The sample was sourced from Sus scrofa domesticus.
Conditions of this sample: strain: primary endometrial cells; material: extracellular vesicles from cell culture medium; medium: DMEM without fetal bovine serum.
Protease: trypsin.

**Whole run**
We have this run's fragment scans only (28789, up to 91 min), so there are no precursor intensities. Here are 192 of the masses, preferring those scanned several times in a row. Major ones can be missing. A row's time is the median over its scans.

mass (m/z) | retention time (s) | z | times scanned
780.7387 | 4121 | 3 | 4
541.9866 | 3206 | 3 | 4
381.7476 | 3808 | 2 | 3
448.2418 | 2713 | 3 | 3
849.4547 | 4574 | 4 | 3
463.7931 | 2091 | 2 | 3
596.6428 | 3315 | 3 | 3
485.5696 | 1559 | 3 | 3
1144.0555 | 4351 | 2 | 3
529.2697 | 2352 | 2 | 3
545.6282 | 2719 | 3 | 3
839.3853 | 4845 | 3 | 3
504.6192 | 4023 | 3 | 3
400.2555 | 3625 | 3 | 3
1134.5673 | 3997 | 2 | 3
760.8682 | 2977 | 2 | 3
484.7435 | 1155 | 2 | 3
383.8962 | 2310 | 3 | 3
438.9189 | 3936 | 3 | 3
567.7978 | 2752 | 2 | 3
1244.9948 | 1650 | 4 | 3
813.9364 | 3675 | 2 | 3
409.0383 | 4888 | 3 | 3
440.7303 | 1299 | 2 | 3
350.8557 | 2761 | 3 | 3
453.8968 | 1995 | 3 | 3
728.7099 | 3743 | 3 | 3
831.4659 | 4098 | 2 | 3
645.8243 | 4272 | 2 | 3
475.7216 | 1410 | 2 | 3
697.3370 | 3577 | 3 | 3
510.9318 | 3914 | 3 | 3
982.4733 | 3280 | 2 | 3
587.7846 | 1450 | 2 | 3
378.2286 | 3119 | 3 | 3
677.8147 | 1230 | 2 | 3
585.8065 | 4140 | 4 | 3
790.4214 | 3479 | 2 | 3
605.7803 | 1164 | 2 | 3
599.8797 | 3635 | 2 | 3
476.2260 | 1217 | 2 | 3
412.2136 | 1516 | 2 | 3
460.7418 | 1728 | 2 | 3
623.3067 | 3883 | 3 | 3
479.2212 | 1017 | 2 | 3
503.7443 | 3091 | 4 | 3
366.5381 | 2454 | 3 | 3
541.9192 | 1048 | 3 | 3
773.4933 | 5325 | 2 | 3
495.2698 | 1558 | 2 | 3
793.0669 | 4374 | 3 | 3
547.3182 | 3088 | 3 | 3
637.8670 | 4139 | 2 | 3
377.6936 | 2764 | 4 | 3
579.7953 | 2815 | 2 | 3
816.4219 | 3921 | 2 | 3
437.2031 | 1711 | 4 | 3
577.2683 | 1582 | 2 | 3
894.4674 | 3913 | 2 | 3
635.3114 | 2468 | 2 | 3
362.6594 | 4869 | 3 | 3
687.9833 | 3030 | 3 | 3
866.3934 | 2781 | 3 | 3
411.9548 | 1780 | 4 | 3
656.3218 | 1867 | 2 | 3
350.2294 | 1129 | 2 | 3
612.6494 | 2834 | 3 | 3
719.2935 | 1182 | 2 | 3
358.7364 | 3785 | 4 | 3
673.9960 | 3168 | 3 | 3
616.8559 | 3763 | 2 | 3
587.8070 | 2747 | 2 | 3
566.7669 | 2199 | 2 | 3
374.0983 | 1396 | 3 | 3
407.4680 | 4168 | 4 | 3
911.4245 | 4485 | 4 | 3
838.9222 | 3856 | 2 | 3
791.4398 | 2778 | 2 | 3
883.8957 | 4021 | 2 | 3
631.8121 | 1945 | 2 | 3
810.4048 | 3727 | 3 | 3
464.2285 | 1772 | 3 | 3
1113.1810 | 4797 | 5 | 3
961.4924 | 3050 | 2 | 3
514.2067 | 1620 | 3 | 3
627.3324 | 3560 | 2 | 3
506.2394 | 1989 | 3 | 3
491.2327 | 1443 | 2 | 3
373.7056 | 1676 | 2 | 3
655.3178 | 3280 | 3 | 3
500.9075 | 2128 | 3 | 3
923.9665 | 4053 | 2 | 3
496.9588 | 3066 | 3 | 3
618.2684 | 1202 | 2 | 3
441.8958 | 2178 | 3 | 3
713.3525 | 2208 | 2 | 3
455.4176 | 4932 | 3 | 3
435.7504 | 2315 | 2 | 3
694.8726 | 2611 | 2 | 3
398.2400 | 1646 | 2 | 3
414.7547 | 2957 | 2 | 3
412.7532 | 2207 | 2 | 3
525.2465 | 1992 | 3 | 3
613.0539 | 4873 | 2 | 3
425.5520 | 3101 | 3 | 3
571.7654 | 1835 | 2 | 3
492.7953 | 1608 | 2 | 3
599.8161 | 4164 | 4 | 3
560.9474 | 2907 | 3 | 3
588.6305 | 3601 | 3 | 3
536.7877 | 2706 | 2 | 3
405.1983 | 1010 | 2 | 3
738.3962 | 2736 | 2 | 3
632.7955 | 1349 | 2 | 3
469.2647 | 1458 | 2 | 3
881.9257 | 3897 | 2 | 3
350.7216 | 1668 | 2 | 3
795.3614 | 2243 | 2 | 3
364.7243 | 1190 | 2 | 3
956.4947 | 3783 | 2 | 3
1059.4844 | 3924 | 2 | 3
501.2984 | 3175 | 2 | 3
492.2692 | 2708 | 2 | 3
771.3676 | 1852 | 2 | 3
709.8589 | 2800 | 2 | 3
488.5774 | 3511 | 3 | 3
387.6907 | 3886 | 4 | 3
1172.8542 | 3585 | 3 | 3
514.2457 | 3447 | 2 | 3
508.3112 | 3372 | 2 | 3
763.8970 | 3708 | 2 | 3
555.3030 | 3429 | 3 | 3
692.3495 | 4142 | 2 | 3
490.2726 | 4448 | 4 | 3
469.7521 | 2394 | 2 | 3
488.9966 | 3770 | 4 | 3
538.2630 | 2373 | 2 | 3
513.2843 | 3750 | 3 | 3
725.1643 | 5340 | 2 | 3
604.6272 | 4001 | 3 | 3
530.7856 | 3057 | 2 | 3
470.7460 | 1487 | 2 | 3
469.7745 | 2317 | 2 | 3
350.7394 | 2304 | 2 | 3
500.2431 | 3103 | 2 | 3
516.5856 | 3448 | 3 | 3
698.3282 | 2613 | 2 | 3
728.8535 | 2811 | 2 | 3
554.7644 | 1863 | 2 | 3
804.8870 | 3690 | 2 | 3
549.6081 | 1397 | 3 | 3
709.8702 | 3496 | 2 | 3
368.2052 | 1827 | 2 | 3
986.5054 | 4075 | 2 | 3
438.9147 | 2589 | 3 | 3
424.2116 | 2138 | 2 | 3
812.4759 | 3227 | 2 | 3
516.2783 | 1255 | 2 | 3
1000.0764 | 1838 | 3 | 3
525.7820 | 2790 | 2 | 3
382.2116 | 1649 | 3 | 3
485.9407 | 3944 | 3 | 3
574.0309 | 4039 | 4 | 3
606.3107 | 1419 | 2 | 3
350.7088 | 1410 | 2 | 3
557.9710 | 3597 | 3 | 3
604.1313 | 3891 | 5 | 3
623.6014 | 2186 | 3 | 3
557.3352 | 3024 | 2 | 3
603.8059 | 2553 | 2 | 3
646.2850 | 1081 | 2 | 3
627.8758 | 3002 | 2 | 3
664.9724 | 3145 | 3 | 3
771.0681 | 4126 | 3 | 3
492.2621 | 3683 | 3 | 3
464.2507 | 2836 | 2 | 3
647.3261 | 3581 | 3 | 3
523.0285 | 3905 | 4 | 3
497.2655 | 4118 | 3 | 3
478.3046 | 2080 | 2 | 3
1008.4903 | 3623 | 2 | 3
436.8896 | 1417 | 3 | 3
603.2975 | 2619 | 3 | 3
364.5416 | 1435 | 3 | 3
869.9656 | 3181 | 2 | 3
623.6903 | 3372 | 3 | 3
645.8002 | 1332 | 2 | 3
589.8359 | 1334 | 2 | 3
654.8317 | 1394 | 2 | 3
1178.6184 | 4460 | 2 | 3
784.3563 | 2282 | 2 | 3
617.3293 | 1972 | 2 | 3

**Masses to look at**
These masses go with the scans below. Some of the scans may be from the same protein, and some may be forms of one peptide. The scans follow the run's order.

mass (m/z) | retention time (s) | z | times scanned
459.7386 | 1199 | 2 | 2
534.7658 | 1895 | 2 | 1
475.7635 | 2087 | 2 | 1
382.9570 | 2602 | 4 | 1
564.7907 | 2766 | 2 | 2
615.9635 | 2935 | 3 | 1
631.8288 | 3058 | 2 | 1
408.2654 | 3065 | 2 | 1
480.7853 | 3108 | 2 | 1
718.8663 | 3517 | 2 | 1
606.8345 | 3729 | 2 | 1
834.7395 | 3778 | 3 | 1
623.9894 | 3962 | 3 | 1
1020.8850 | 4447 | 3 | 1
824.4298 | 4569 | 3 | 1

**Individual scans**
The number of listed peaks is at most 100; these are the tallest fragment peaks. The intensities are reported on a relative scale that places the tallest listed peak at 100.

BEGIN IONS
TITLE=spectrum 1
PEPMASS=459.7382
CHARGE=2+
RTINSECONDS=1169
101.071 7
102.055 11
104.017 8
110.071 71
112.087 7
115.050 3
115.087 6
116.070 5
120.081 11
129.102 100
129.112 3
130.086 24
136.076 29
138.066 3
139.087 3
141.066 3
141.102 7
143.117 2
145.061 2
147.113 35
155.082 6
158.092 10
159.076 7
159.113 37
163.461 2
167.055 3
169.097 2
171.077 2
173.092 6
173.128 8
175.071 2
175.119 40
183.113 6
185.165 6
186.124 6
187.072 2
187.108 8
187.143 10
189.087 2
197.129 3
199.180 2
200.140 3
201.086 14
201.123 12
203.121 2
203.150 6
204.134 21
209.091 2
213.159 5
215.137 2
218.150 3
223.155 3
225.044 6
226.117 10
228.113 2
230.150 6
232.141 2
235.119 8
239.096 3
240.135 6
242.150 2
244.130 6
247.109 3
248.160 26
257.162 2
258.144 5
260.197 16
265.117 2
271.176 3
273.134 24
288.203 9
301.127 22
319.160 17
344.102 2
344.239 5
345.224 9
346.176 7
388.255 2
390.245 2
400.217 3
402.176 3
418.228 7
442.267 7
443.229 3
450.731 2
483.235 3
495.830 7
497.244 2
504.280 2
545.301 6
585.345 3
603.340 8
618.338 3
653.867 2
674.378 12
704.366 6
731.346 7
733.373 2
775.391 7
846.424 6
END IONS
Labelled peaks: y1 +K at 147.113; y2 +G at 204.134; y3 +N(+0.98) at 319.160; y4 +V at 418.228; y6 +TV at 618.338; b2 +HY at 301.127; b3 +T at 402.176; y1-H2O at 129.102; y1-NH3 at 130.086; y2-H2O at 186.124; y2-NH3 at 187.108; y4-H2O at 400.217; b4-H2O at 483.235; a2 at 273.134; p-H2O 2+ at 450.731; immonium H at 110.071; immonium Y at 136.076
Top candidate: HYTVVN(+0.98)GK
ID confidence: firm, 99%
Protein: Glucosaminyl (N-acetyl) transferase 1, core 2 (GCNT1, A0A0B8RZK2)

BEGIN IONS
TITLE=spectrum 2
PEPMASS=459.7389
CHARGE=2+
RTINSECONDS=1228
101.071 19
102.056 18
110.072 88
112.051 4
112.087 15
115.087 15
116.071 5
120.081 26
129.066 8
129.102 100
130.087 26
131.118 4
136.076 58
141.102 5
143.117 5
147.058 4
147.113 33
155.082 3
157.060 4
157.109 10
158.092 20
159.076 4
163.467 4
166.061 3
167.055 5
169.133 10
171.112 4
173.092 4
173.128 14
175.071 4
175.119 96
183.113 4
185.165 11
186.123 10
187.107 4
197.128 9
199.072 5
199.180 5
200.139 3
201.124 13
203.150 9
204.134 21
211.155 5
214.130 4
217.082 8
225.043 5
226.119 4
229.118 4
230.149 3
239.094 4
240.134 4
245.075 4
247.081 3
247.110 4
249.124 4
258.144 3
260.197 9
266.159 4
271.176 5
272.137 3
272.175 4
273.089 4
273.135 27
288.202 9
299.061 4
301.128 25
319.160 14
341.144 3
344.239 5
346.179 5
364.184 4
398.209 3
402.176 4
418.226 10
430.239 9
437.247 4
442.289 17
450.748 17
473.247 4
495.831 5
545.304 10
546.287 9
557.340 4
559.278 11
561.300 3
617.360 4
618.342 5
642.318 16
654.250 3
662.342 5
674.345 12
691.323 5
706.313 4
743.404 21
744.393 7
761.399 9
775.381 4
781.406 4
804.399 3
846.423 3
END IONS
The same precursor as scan 1. The peaks in common include scan 1's b2, b3, y1, y2, y3, y4 and y6.
Labelled peaks: y1 +K at 147.113; y2 +G at 204.134; y3 +N(+0.98) at 319.160; y4 +V at 418.226; y6 +TV at 618.342; y7 +Y at 781.406; b2 +HY at 301.128; b3 +T at 402.176; y1-H2O at 129.102; y1-NH3 at 130.087; y2-H2O at 186.123; y2-NH3 at 187.107; a2 at 273.135; internal YTV at 364.184; immonium H at 110.072; immonium Y at 136.076
Top candidate: HYTVVN(+0.98)GK
ID confidence: firm, 99%
Protein: Glucosaminyl (N-acetyl) transferase 1, core 2 (GCNT1, A0A0B8RZK2)

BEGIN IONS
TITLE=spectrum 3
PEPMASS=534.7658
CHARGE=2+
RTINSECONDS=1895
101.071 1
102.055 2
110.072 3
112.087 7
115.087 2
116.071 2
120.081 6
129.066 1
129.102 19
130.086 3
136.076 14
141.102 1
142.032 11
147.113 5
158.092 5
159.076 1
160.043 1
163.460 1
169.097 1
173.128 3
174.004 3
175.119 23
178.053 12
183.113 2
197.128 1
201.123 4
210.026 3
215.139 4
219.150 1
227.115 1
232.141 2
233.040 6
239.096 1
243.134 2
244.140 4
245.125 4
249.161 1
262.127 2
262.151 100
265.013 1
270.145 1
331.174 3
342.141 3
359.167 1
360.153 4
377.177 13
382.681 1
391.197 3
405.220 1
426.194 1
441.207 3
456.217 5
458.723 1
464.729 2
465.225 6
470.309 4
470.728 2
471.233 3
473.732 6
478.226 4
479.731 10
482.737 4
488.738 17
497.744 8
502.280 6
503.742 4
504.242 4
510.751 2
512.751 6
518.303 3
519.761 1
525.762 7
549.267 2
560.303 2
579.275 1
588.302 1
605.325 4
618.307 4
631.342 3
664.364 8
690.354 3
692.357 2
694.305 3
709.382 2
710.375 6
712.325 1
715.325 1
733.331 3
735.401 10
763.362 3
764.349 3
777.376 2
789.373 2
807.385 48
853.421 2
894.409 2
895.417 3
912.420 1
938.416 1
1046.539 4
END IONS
Labelled peaks: nothing assigned
Top candidate: not identified

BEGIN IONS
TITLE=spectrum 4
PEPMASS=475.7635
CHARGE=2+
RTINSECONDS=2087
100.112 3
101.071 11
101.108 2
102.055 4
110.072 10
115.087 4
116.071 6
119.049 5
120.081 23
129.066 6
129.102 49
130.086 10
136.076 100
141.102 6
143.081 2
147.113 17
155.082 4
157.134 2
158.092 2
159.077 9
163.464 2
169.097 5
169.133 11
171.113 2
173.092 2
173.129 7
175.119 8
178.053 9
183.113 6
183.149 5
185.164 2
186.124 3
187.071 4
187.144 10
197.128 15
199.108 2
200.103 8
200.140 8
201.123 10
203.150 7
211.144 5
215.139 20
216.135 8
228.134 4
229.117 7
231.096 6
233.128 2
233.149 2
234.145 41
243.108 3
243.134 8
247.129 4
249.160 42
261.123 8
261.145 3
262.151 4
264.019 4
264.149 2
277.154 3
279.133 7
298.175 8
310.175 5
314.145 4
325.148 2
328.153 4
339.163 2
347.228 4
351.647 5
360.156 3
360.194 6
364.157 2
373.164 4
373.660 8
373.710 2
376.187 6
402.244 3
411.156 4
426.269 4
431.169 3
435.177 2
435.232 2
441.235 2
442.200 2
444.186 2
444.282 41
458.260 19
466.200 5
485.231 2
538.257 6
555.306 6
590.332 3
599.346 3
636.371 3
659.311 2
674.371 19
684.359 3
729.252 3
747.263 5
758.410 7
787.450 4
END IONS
Labelled peaks: y1 +K at 147.113; y2 +S at 234.145; y3 +L at 347.228; y4 +P at 444.282; y6 +TE at 674.371; y7 +I at 787.450; b2 +YI at 277.154; y1-H2O at 129.102; y1-NH3 at 130.086; y2-H2O at 216.135; y4-H2O at 426.269; b3-H2O at 360.194; a2 at 249.160; internal PLS at 298.175; internal ITEP at 441.235; immonium K at 101.108; immonium E at 102.055; immonium Y at 136.076
Top candidate: YITEPLSK
ID confidence: firm, 99%
Protein: Glucosaminyl (N-acetyl) transferase 1, core 2 (GCNT1, A0A0B8RZK2)

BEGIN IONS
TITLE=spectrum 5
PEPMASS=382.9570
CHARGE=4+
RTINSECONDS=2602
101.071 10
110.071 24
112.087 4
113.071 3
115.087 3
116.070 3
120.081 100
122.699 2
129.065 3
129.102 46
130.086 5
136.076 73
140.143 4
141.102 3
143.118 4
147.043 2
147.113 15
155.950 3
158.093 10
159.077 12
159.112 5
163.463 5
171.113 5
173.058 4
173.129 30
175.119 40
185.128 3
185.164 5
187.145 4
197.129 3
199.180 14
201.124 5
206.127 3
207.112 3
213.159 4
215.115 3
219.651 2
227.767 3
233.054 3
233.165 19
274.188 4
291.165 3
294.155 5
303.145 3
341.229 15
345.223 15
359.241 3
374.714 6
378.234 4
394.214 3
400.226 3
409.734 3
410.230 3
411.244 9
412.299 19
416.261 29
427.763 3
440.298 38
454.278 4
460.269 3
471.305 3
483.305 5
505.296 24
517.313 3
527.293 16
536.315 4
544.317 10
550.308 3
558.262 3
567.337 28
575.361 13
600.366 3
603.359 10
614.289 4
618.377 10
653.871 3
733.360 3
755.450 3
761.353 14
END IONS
Labelled peaks: y1 +R at 175.119; y2 +V at 274.188; y3 +H at 411.244; y3 2+ at 206.127; y5 +GV at 567.337; b2 +TG at 159.077; b6 at 614.289; y1-NH3 at 158.093; y5-NH3 at 550.308; internal GVH at 294.155; immonium H at 110.071; immonium R-NH3 at 112.087; immonium F at 120.081
Top candidate: TGDRPSTFVGVHVR isolated at M+1
ID confidence: fair, 80%
Protein: Galactoside alpha-(1,2)-fucosyltransferase 1 (FUT1, Q29043), if the peptide is right

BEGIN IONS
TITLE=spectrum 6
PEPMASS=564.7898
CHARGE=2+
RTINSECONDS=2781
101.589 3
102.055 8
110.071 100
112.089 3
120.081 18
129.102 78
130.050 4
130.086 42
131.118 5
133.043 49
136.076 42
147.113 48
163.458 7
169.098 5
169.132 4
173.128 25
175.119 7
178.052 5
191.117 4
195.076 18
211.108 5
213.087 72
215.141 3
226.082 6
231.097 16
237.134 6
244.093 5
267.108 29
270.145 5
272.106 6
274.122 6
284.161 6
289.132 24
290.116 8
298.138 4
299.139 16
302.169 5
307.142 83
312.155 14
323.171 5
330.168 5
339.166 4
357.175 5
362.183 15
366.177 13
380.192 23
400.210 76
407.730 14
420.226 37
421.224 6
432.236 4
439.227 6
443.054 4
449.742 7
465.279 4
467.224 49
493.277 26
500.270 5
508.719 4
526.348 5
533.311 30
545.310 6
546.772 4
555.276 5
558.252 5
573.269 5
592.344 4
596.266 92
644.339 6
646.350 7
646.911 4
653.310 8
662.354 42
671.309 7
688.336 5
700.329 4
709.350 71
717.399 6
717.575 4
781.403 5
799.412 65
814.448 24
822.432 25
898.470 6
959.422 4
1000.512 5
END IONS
Labelled peaks: y1 +K at 147.113; y5 at 662.354; y6 +H at 799.412; y6 2+ at 400.210; b2 +TL at 215.141; b3 +D at 330.168; b4 +H at 467.224; b5 +W at 653.310; y1-H2O at 129.102; y1-NH3 at 130.086; y5-H2O at 644.339; y5-NH3 2+ at 323.171; y6-H2O at 781.403; b3-H2O at 312.155; a3 at 302.169; internal LDH at 366.177; immonium E at 102.055; immonium H at 110.071
Top candidate: TLDHWTEVK
ID confidence: good, 95%
Protein: Gag-Pol polyprotein (Q08GQ0)

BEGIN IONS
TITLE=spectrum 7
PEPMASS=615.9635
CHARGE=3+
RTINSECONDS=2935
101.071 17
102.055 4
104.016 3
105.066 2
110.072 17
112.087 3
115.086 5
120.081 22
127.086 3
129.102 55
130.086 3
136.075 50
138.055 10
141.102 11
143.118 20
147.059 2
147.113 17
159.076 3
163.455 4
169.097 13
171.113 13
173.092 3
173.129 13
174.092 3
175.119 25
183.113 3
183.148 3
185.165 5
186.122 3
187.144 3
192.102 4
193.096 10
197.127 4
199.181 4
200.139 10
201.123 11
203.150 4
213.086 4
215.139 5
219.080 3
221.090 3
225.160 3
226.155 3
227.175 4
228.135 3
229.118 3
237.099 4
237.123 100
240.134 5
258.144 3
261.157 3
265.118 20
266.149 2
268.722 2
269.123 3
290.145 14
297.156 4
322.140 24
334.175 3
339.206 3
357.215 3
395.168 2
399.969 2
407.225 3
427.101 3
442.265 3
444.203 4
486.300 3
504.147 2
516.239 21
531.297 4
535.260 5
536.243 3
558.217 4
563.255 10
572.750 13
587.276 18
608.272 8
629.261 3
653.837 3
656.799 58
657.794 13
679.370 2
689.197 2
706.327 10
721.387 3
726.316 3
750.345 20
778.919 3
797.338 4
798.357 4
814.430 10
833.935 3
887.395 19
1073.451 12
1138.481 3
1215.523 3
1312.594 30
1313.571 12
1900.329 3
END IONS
Labelled peaks: y1 +R at 175.119; y2 +D at 290.145; y4 +PE at 516.239; y5 +A at 587.276; y6 +Y at 750.345; y7 +H at 887.395; y7 2+ at 444.203; y9 +GE at 1073.451; y10 2+ +A at 572.750; y11 +A at 1215.523; y11 2+ at 608.272; y12 +P at 1312.594; y12 2+ at 656.799; y13 2+ +V at 706.327; b2 +TY at 265.118; b3 +G at 322.140; a2 at 237.123; internal PA-CO at 141.102; internal GL-CO at 143.118; internal PA at 169.097; internal GL at 171.113; internal YG-CO at 193.096; internal VP at 197.127; internal YG at 221.090; internal PAA at 240.134; internal PAAG at 297.156; internal YGL at 334.175; internal AGEH at 395.168; internal PAAGEH at 563.255; immonium E at 102.055; immonium H at 110.072; immonium R-NH3 at 112.087; immonium Y at 136.075
Top candidate: TYGLVPAAGEHYAPEDR
ID confidence: firm, 99%
Protein: Melanotransferrin (MELTF, A0A8D1ED81)

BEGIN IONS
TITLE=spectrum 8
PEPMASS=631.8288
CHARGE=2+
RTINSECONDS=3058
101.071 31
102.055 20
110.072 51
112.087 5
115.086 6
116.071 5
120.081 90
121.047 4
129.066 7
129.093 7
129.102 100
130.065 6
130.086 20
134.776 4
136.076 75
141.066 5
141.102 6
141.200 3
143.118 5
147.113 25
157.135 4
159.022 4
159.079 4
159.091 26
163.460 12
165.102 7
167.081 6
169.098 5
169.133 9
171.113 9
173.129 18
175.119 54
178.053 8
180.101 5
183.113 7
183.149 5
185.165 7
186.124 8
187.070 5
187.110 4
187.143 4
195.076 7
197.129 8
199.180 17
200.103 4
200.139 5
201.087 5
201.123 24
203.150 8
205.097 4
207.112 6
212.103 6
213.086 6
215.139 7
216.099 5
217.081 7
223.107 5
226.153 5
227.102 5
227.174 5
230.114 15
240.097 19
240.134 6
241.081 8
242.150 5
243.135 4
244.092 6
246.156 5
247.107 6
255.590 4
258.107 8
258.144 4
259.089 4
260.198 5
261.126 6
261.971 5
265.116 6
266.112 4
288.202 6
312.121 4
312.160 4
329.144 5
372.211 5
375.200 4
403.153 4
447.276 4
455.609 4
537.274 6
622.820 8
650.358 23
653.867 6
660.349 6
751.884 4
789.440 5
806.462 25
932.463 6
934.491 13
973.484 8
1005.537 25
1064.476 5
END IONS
Labelled peaks: y1 +R at 175.119; y4 +SQF at 537.274; y5 +L at 650.358; y7 +GV at 806.462; y9 +AQ at 1005.537; b2 +QE at 258.107; b3 +A at 329.144; b2-H2O at 240.097; b2-NH3 at 241.081; b3-NH3 at 312.121; a1 at 101.071; a2 at 230.114; p-H2O 2+ at 622.820; immonium E at 102.055; immonium R-NH3 at 112.087; immonium F at 120.081
Top candidate: QEAQGVLSQFR
ID confidence: firm, 99%
Protein: Galactoside alpha-(1,2)-fucosyltransferase 1 (FUT1, Q29043)

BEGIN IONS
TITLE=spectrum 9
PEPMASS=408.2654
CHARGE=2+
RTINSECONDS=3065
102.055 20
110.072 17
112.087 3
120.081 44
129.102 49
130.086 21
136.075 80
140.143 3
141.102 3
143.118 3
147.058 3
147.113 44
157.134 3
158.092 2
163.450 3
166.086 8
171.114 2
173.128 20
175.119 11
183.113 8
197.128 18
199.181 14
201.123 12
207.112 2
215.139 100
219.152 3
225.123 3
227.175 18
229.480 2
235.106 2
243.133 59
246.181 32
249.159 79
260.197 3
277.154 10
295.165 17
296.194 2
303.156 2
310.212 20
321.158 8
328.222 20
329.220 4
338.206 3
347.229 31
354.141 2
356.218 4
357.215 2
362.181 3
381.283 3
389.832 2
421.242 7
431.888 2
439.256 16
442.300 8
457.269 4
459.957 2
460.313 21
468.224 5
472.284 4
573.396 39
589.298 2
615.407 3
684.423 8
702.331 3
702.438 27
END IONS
Labelled peaks: y1 +K at 147.113; y2 +V at 246.181; y3 +T at 347.229; y4 +L at 460.313; y5 +I at 573.396; y6 +E at 702.438; b2 +LE at 243.133; b3 +I at 356.218; y1-H2O at 129.102; y1-NH3 at 130.086; y3-H2O at 329.220; y4-H2O at 442.300; y6-H2O at 684.423; b2-H2O at 225.123; b3-H2O at 338.206; a2 at 215.139; a3 at 328.222; internal TV-CO at 173.128; internal TV-H2O at 183.113; internal IL-CO at 199.181; internal TV at 201.123; internal IL at 227.175; internal EILT at 457.269; immonium E at 102.055
Top candidate: LEILTVK
ID confidence: firm, 99%
Protein: Glucosaminyl (N-acetyl) transferase 1, core 2 (GCNT1, A0A0B8RZK2)

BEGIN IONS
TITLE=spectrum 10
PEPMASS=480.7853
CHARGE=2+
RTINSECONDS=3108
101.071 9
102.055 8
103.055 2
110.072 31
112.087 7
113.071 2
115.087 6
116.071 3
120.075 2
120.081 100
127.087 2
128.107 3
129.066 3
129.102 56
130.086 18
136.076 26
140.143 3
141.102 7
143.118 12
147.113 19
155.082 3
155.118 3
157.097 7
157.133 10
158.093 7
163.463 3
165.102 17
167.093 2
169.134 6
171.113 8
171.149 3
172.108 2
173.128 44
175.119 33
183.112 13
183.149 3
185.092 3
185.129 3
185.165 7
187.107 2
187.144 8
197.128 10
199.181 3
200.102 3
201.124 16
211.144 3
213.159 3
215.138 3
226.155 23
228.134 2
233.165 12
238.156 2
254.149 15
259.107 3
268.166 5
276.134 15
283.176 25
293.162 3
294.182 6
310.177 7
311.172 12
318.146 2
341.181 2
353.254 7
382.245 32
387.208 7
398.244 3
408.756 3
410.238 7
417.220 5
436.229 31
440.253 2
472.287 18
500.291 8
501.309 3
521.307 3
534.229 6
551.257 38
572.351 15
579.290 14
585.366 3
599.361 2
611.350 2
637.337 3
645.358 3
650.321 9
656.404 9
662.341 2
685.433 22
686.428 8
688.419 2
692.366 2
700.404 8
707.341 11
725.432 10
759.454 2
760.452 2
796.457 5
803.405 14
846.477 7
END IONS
Labelled peaks: y1 +R at 175.119; y4 +QVV at 501.309; y5 +A at 572.351; y6 +I at 685.433; b2 +FQ at 276.134; y1-NH3 at 158.093; y7-NH3 at 796.457; b2-NH3 at 259.107; immonium Q at 101.071; immonium R-NH3 at 112.087; immonium F at 120.081
Top candidate: FQIAQVVR
ID confidence: tentative, 50%
Protein: 5'-nucleotidase (NT5C3B, A0A8D0XXI1), if the peptide is right

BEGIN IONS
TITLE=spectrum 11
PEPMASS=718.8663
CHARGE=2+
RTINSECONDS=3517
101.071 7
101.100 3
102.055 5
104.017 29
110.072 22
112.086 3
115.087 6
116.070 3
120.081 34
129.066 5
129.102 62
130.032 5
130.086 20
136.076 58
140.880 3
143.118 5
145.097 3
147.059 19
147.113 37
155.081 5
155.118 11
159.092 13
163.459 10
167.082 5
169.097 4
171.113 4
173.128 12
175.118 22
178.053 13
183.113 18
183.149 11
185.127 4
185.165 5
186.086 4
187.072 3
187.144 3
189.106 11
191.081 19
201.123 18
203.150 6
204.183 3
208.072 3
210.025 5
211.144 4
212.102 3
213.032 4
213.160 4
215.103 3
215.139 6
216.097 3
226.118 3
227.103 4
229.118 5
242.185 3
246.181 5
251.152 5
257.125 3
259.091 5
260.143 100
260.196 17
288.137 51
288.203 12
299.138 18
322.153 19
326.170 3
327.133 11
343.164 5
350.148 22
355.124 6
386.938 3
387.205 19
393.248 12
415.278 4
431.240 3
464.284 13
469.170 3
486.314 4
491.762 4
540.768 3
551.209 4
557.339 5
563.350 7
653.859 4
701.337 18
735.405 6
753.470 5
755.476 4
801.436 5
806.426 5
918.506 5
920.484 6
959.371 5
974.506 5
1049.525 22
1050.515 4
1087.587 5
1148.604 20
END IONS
Labelled peaks: y1 +K at 147.113; y2 +V at 246.181; y3 +F at 393.248; y4 +A at 464.284; y5 +V at 563.350; y7 +GD at 735.405; y8 +A at 806.426; y9 +N at 920.484; y10 +E at 1049.525; y11 +V at 1148.604; b2 +C[+71.0371]L at 288.137; b3 +V at 387.205; b6 +ENA at 701.337; y1-H2O at 129.102; y1-NH3 at 130.086; a1 at 147.059; a2 at 260.143; internal VEN at 343.164; immonium E at 102.055; immonium F at 120.081
Top candidate: C[+71.0371]LVENAGDVAFVK isolated at M+1
ID confidence: good, 90%
Protein: Melanotransferrin (MELTF, A0A8D1ED81)

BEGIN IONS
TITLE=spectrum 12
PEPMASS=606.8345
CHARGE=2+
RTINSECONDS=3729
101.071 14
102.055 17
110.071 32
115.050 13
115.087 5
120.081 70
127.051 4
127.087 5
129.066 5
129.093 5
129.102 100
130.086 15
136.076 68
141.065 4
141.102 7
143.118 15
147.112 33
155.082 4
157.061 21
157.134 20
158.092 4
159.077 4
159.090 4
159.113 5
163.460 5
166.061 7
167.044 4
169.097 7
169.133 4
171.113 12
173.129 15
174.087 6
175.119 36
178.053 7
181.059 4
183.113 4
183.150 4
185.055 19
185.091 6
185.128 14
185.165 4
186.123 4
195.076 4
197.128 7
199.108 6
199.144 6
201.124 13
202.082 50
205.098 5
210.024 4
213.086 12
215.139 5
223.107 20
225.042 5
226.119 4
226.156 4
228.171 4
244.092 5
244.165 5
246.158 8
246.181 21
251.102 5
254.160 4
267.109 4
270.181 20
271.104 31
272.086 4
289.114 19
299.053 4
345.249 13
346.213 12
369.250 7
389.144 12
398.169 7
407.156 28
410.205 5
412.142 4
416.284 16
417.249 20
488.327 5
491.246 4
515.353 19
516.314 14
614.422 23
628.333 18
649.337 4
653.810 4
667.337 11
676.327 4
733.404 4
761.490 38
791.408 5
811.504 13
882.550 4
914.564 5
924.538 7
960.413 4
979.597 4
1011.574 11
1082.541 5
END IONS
Labelled peaks: y1 +K at 147.112; y2 +V at 246.181; y3 +V at 345.249; y4 +A at 416.284; y5 +V at 515.353; y6 +V at 614.422; y7 +F at 761.490; y9 +SY at 1011.574; b2 +SN at 202.082; b3 +S at 289.114; y1-H2O at 129.102; y1-NH3 at 130.086; y2-H2O at 228.171; b2-NH3 at 185.055; b3-H2O at 271.104; b3-NH3 at 272.086; a2 at 174.087; internal VVA at 270.181; internal FVV at 346.213; internal VVAV at 369.250; internal SYF at 398.169; internal YFV at 410.205; internal FVVA at 417.249; immonium F at 120.081; immonium Y at 136.076
Top candidate: SNSYFVVAVVK
ID confidence: firm, 99%
Protein: Melanotransferrin (MELTF, A0A8D1ED81)

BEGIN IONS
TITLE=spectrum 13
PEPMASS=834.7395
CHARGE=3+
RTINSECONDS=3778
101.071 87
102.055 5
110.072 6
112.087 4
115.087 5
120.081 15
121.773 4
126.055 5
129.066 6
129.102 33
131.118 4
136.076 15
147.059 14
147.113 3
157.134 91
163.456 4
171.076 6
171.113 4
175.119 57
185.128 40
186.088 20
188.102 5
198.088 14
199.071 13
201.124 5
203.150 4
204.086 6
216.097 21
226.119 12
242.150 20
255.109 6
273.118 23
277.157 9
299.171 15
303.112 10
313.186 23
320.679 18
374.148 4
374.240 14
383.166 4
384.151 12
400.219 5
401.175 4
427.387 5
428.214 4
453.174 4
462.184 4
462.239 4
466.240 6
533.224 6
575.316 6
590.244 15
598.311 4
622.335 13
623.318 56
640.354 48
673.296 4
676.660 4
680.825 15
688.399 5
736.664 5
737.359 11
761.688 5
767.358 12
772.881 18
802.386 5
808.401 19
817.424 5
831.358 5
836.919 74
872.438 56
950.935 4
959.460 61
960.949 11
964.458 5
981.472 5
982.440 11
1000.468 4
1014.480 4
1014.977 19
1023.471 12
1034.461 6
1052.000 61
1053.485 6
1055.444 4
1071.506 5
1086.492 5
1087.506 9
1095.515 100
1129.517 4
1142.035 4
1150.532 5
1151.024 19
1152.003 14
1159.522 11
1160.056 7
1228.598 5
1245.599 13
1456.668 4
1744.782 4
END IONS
Labelled peaks: y1 +R at 175.119; y5 at 640.354; y5 2+ at 320.679; y10 at 1245.599; y10 2+ at 623.318; y11 2+ +D at 680.825; y12 2+ +L at 737.359; y13 2+ +A at 772.881; y14 2+ +A at 808.401; y15 2+ +G at 836.919; y16 2+ +A at 872.438; y17 2+ +C[+71.0371] at 959.460; y18 2+ +Q at 1023.471; y19 2+ +G at 1052.000; y20 2+ +S at 1095.515; b2 +AL at 185.128; b3 +Q at 313.186; b4 +S at 400.219; y2-NH3 at 273.118; y5-H2O at 622.335; y8-H2O at 981.472; y8-NH3 at 982.440; y9-NH3 at 1129.517; y10-NH3 at 1228.598; y17-NH3 2+ at 950.935; y18-H2O 2+ at 1014.480; y18-NH3 2+ at 1014.977; y20-H2O 2+ at 1086.492; y21-H2O 2+ at 1150.532; y21-NH3 2+ at 1151.024; a2 at 157.134; internal AG at 129.066; internal GQ at 186.088; internal QS-CO at 188.102; internal QS-H2O at 198.088; internal QS at 216.097; internal LQ at 242.150; internal QC[+71.0371] at 303.112; internal QC[+71.0371]A at 374.148; internal QSGQ at 401.175; internal PPRD at 466.240; immonium Q at 101.071; immonium E at 102.055; immonium R-NH3 at 112.087; immonium F at 120.081
Top candidate: ALQSGQC[+71.0371]AGAALDVFTEEPPRDR
ID confidence: good, 90%
Protein: D-3-phosphoglycerate dehydrogenase (PHGDH, A5GFY8)

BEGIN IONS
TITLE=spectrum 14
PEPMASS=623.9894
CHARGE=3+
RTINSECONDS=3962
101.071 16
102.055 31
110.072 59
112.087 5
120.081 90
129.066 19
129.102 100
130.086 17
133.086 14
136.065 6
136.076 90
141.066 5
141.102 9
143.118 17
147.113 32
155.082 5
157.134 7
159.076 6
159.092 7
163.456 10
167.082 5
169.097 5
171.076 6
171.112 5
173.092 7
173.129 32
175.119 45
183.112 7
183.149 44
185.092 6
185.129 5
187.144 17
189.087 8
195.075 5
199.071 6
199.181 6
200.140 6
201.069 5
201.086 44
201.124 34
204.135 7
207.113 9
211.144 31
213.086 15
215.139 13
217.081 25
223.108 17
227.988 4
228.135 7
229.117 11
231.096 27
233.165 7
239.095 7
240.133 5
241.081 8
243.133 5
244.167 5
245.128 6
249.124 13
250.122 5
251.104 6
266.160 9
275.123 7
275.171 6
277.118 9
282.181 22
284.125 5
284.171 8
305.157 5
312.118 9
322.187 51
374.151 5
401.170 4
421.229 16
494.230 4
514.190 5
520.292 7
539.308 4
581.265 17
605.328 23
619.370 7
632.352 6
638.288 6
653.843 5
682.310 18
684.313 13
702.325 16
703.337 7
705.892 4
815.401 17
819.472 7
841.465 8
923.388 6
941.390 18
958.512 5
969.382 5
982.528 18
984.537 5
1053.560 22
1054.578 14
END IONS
Labelled peaks: y1 +K at 147.113; y2 +H at 284.171; y3 +H at 421.229; y4 +V at 520.292; y5 +V at 619.370; y7 +SI at 819.472; y8 +Y at 982.528; y9 +A at 1053.560; y11 2+ +PI at 632.352; y12 2+ +F at 705.892; y1-H2O at 129.102; y1-NH3 at 130.086; y2-H2O at 266.160; b2-H2O at 241.081; b3-H2O at 312.118; a1 at 102.055; a2 at 231.096; internal PIA at 282.181; immonium H at 110.072; immonium F at 120.081; immonium Y at 136.076
Top candidate: EEAEFPIAYSIVVHHK isolated at M+1
ID confidence: good, 95%
Protein: Glucosaminyl (N-acetyl) transferase 1, core 2 (GCNT1, A0A0B8RZK2)

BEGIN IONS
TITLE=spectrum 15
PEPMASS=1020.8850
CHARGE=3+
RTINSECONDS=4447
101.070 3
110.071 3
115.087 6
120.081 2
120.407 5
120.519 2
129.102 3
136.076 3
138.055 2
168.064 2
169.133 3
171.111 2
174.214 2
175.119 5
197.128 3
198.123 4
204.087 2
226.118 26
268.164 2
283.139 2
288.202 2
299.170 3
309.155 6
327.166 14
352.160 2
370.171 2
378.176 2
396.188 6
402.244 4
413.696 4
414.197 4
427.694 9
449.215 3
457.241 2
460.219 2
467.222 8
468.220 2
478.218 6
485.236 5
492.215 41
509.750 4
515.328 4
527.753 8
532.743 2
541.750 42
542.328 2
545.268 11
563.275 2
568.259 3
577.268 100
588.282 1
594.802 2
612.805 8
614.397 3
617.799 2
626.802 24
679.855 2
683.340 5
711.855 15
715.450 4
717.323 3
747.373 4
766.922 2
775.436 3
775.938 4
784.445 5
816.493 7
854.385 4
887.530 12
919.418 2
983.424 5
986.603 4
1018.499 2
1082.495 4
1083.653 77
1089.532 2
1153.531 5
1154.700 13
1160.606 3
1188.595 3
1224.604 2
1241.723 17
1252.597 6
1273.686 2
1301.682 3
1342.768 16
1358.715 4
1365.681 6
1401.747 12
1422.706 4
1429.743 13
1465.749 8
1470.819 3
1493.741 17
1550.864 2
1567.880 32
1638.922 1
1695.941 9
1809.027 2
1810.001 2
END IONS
Labelled peaks: y1 +R at 175.119; y2 +I at 288.202; y3 +N at 402.244; y4 +I at 515.328; y5 +V at 614.397; y6 +T at 715.450; y7 +T at 816.493; y8 +A at 887.530; y9 +V at 986.603; y10 +P at 1083.653; y10 2+ at 542.328; y11 +A at 1154.700; y12 +S at 1241.723; y13 +T at 1342.768; y14 +Q at 1470.819; y15 +P at 1567.880; y15 2+ at 784.445; y16 +A at 1638.922; y17 +G at 1695.941; y18 +L at 1809.027; y25 2+ at 1301.682; b4 at 588.282; b5 +E at 717.323; b6 +H at 854.385; b6 2+ at 427.694; b7 +E at 983.424; b7 2+ at 492.215; b8 +V at 1082.495; b8 2+ at 541.750; b9 +A at 1153.531; b9 2+ at 577.268; b10 +V at 1252.597; b10 2+ at 626.802; b11 +L at 1365.681; b11 2+ at 683.340; b12 +G at 1422.706; b12 2+ at 711.855; b13 +A at 1493.741; b13 2+ at 747.373; y15-NH3 at 1550.864; y15-H2O 2+ at 775.436; y15-NH3 2+ at 775.938; b8-CH4SO at 1018.499; b8-H2O 2+ at 532.743; b9-CH4SO at 1089.532; b9-H2O 2+ at 568.259; b10-CH4SO at 1188.595; b10-H2O 2+ at 617.799; b13-CH4SO at 1429.743; a10 at 1224.604; a13 at 1465.749; internal PV-CO at 169.133; internal VA at 171.111; internal PV at 197.128; internal PQ-CO at 198.123; internal PQ at 226.118; internal APV at 268.164; internal PQT-H2O at 309.155; internal PQT at 327.166; internal PQTS at 414.197; internal PQTSA at 485.236; immonium Q at 101.070; immonium H at 110.071
Top candidate: (+42.01)-M(+15.99)LREEHEVAVLGAPQTSAPVATTVINIR
ID confidence: good, 90%
Protein: Uncharacterized protein (A0A8D1PCL8)

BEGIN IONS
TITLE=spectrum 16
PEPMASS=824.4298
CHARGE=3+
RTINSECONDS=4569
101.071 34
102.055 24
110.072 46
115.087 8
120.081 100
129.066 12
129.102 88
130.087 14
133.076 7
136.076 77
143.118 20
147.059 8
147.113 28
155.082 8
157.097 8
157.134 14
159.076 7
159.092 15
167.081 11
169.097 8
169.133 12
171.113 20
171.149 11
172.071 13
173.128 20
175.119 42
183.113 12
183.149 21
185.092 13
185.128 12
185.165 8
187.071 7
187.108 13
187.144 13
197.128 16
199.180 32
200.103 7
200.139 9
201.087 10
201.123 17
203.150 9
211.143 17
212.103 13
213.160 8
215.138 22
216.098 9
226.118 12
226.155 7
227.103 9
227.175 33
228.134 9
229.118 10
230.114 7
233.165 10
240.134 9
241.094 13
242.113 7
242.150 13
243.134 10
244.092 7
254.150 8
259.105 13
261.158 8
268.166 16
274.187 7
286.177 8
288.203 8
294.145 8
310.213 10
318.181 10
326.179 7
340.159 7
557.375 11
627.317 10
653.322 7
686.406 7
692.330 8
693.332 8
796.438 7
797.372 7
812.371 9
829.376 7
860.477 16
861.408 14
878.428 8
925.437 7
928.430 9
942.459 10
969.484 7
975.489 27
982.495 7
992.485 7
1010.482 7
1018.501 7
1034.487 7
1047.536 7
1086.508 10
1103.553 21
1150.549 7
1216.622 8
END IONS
Labelled peaks: y1 +R at 175.119; y2 +V at 274.187; y5 +GLI at 557.375; y6 +E at 686.406; y7 +C[+71.0371] at 860.477; y8 +D at 975.489; y9 +Q at 1103.553; y10 +L at 1216.622; y9-NH3 at 1086.508; y16-NH3 2+ at 942.459; b7-NH3 at 812.371; b18-NH3 2+ at 1034.487; a1 at 101.071; immonium E at 102.055
Top candidate: QNLSKEELIAELQDC[+71.0371]EGLIVR
ID confidence: good, 90%
Protein: D-3-phosphoglycerate dehydrogenase (PHGDH, A5GFY8)

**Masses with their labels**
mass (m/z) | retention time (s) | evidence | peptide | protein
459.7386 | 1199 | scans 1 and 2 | HYTVVN(+0.98)GK | GCNT1
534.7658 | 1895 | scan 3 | unknown | -
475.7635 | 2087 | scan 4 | YITEPLSK | GCNT1
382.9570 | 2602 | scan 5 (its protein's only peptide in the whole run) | TGDRPSTFVGVHVR isolated at M+1 (uncertain) | FUT1, if the peptide is right (rests on one peptide)
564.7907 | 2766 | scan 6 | TLDHWTEVK | Gag-Pol polyprotein (Q08GQ0)
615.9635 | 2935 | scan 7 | TYGLVPAAGEHYAPEDR | MELTF
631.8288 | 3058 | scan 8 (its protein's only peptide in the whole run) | QEAQGVLSQFR | FUT1 (rests on one peptide)
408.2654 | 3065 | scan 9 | LEILTVK | GCNT1
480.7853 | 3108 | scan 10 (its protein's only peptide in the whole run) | FQIAQVVR (only a guess) | NT5C3B, if the peptide is right (rests on one peptide)
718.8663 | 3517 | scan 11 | C[+71.0371]LVENAGDVAFVK isolated at M+1 | MELTF
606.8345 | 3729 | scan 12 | SNSYFVVAVVK | MELTF
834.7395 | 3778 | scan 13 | ALQSGQC[+71.0371]AGAALDVFTEEPPRDR | PHGDH
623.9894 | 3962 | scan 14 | EEAEFPIAYSIVVHHK isolated at M+1 | GCNT1
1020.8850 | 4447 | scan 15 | (+42.01)-M(+15.99)LREEHEVAVLGAPQTSAPVATTVINIR | Uncharacterized protein (A0A8D1PCL8)
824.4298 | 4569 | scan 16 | QNLSKEELIAELQDC[+71.0371]EGLIVR | PHGDH

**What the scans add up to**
- Scans 1, 2, 4, 9 and 14: 4 peptides of Glucosaminyl (N-acetyl) transferase 1, core 2 (GCNT1, A0A0B8RZK2). These scans cover residues 75-81, 109-132 and 258-265 of its 428 residues.
- Scans 7, 11 and 12: 3 peptides of Melanotransferrin (MELTF, A0A8D1ED81). These scans cover residues 431-458 and 562-574 of its 737 residues.
- Scans 13 and 16: 2 peptides of D-3-phosphoglycerate dehydrogenase (PHGDH, A5GFY8). These scans cover residues 34-54 and 248-270 of its 533 residues.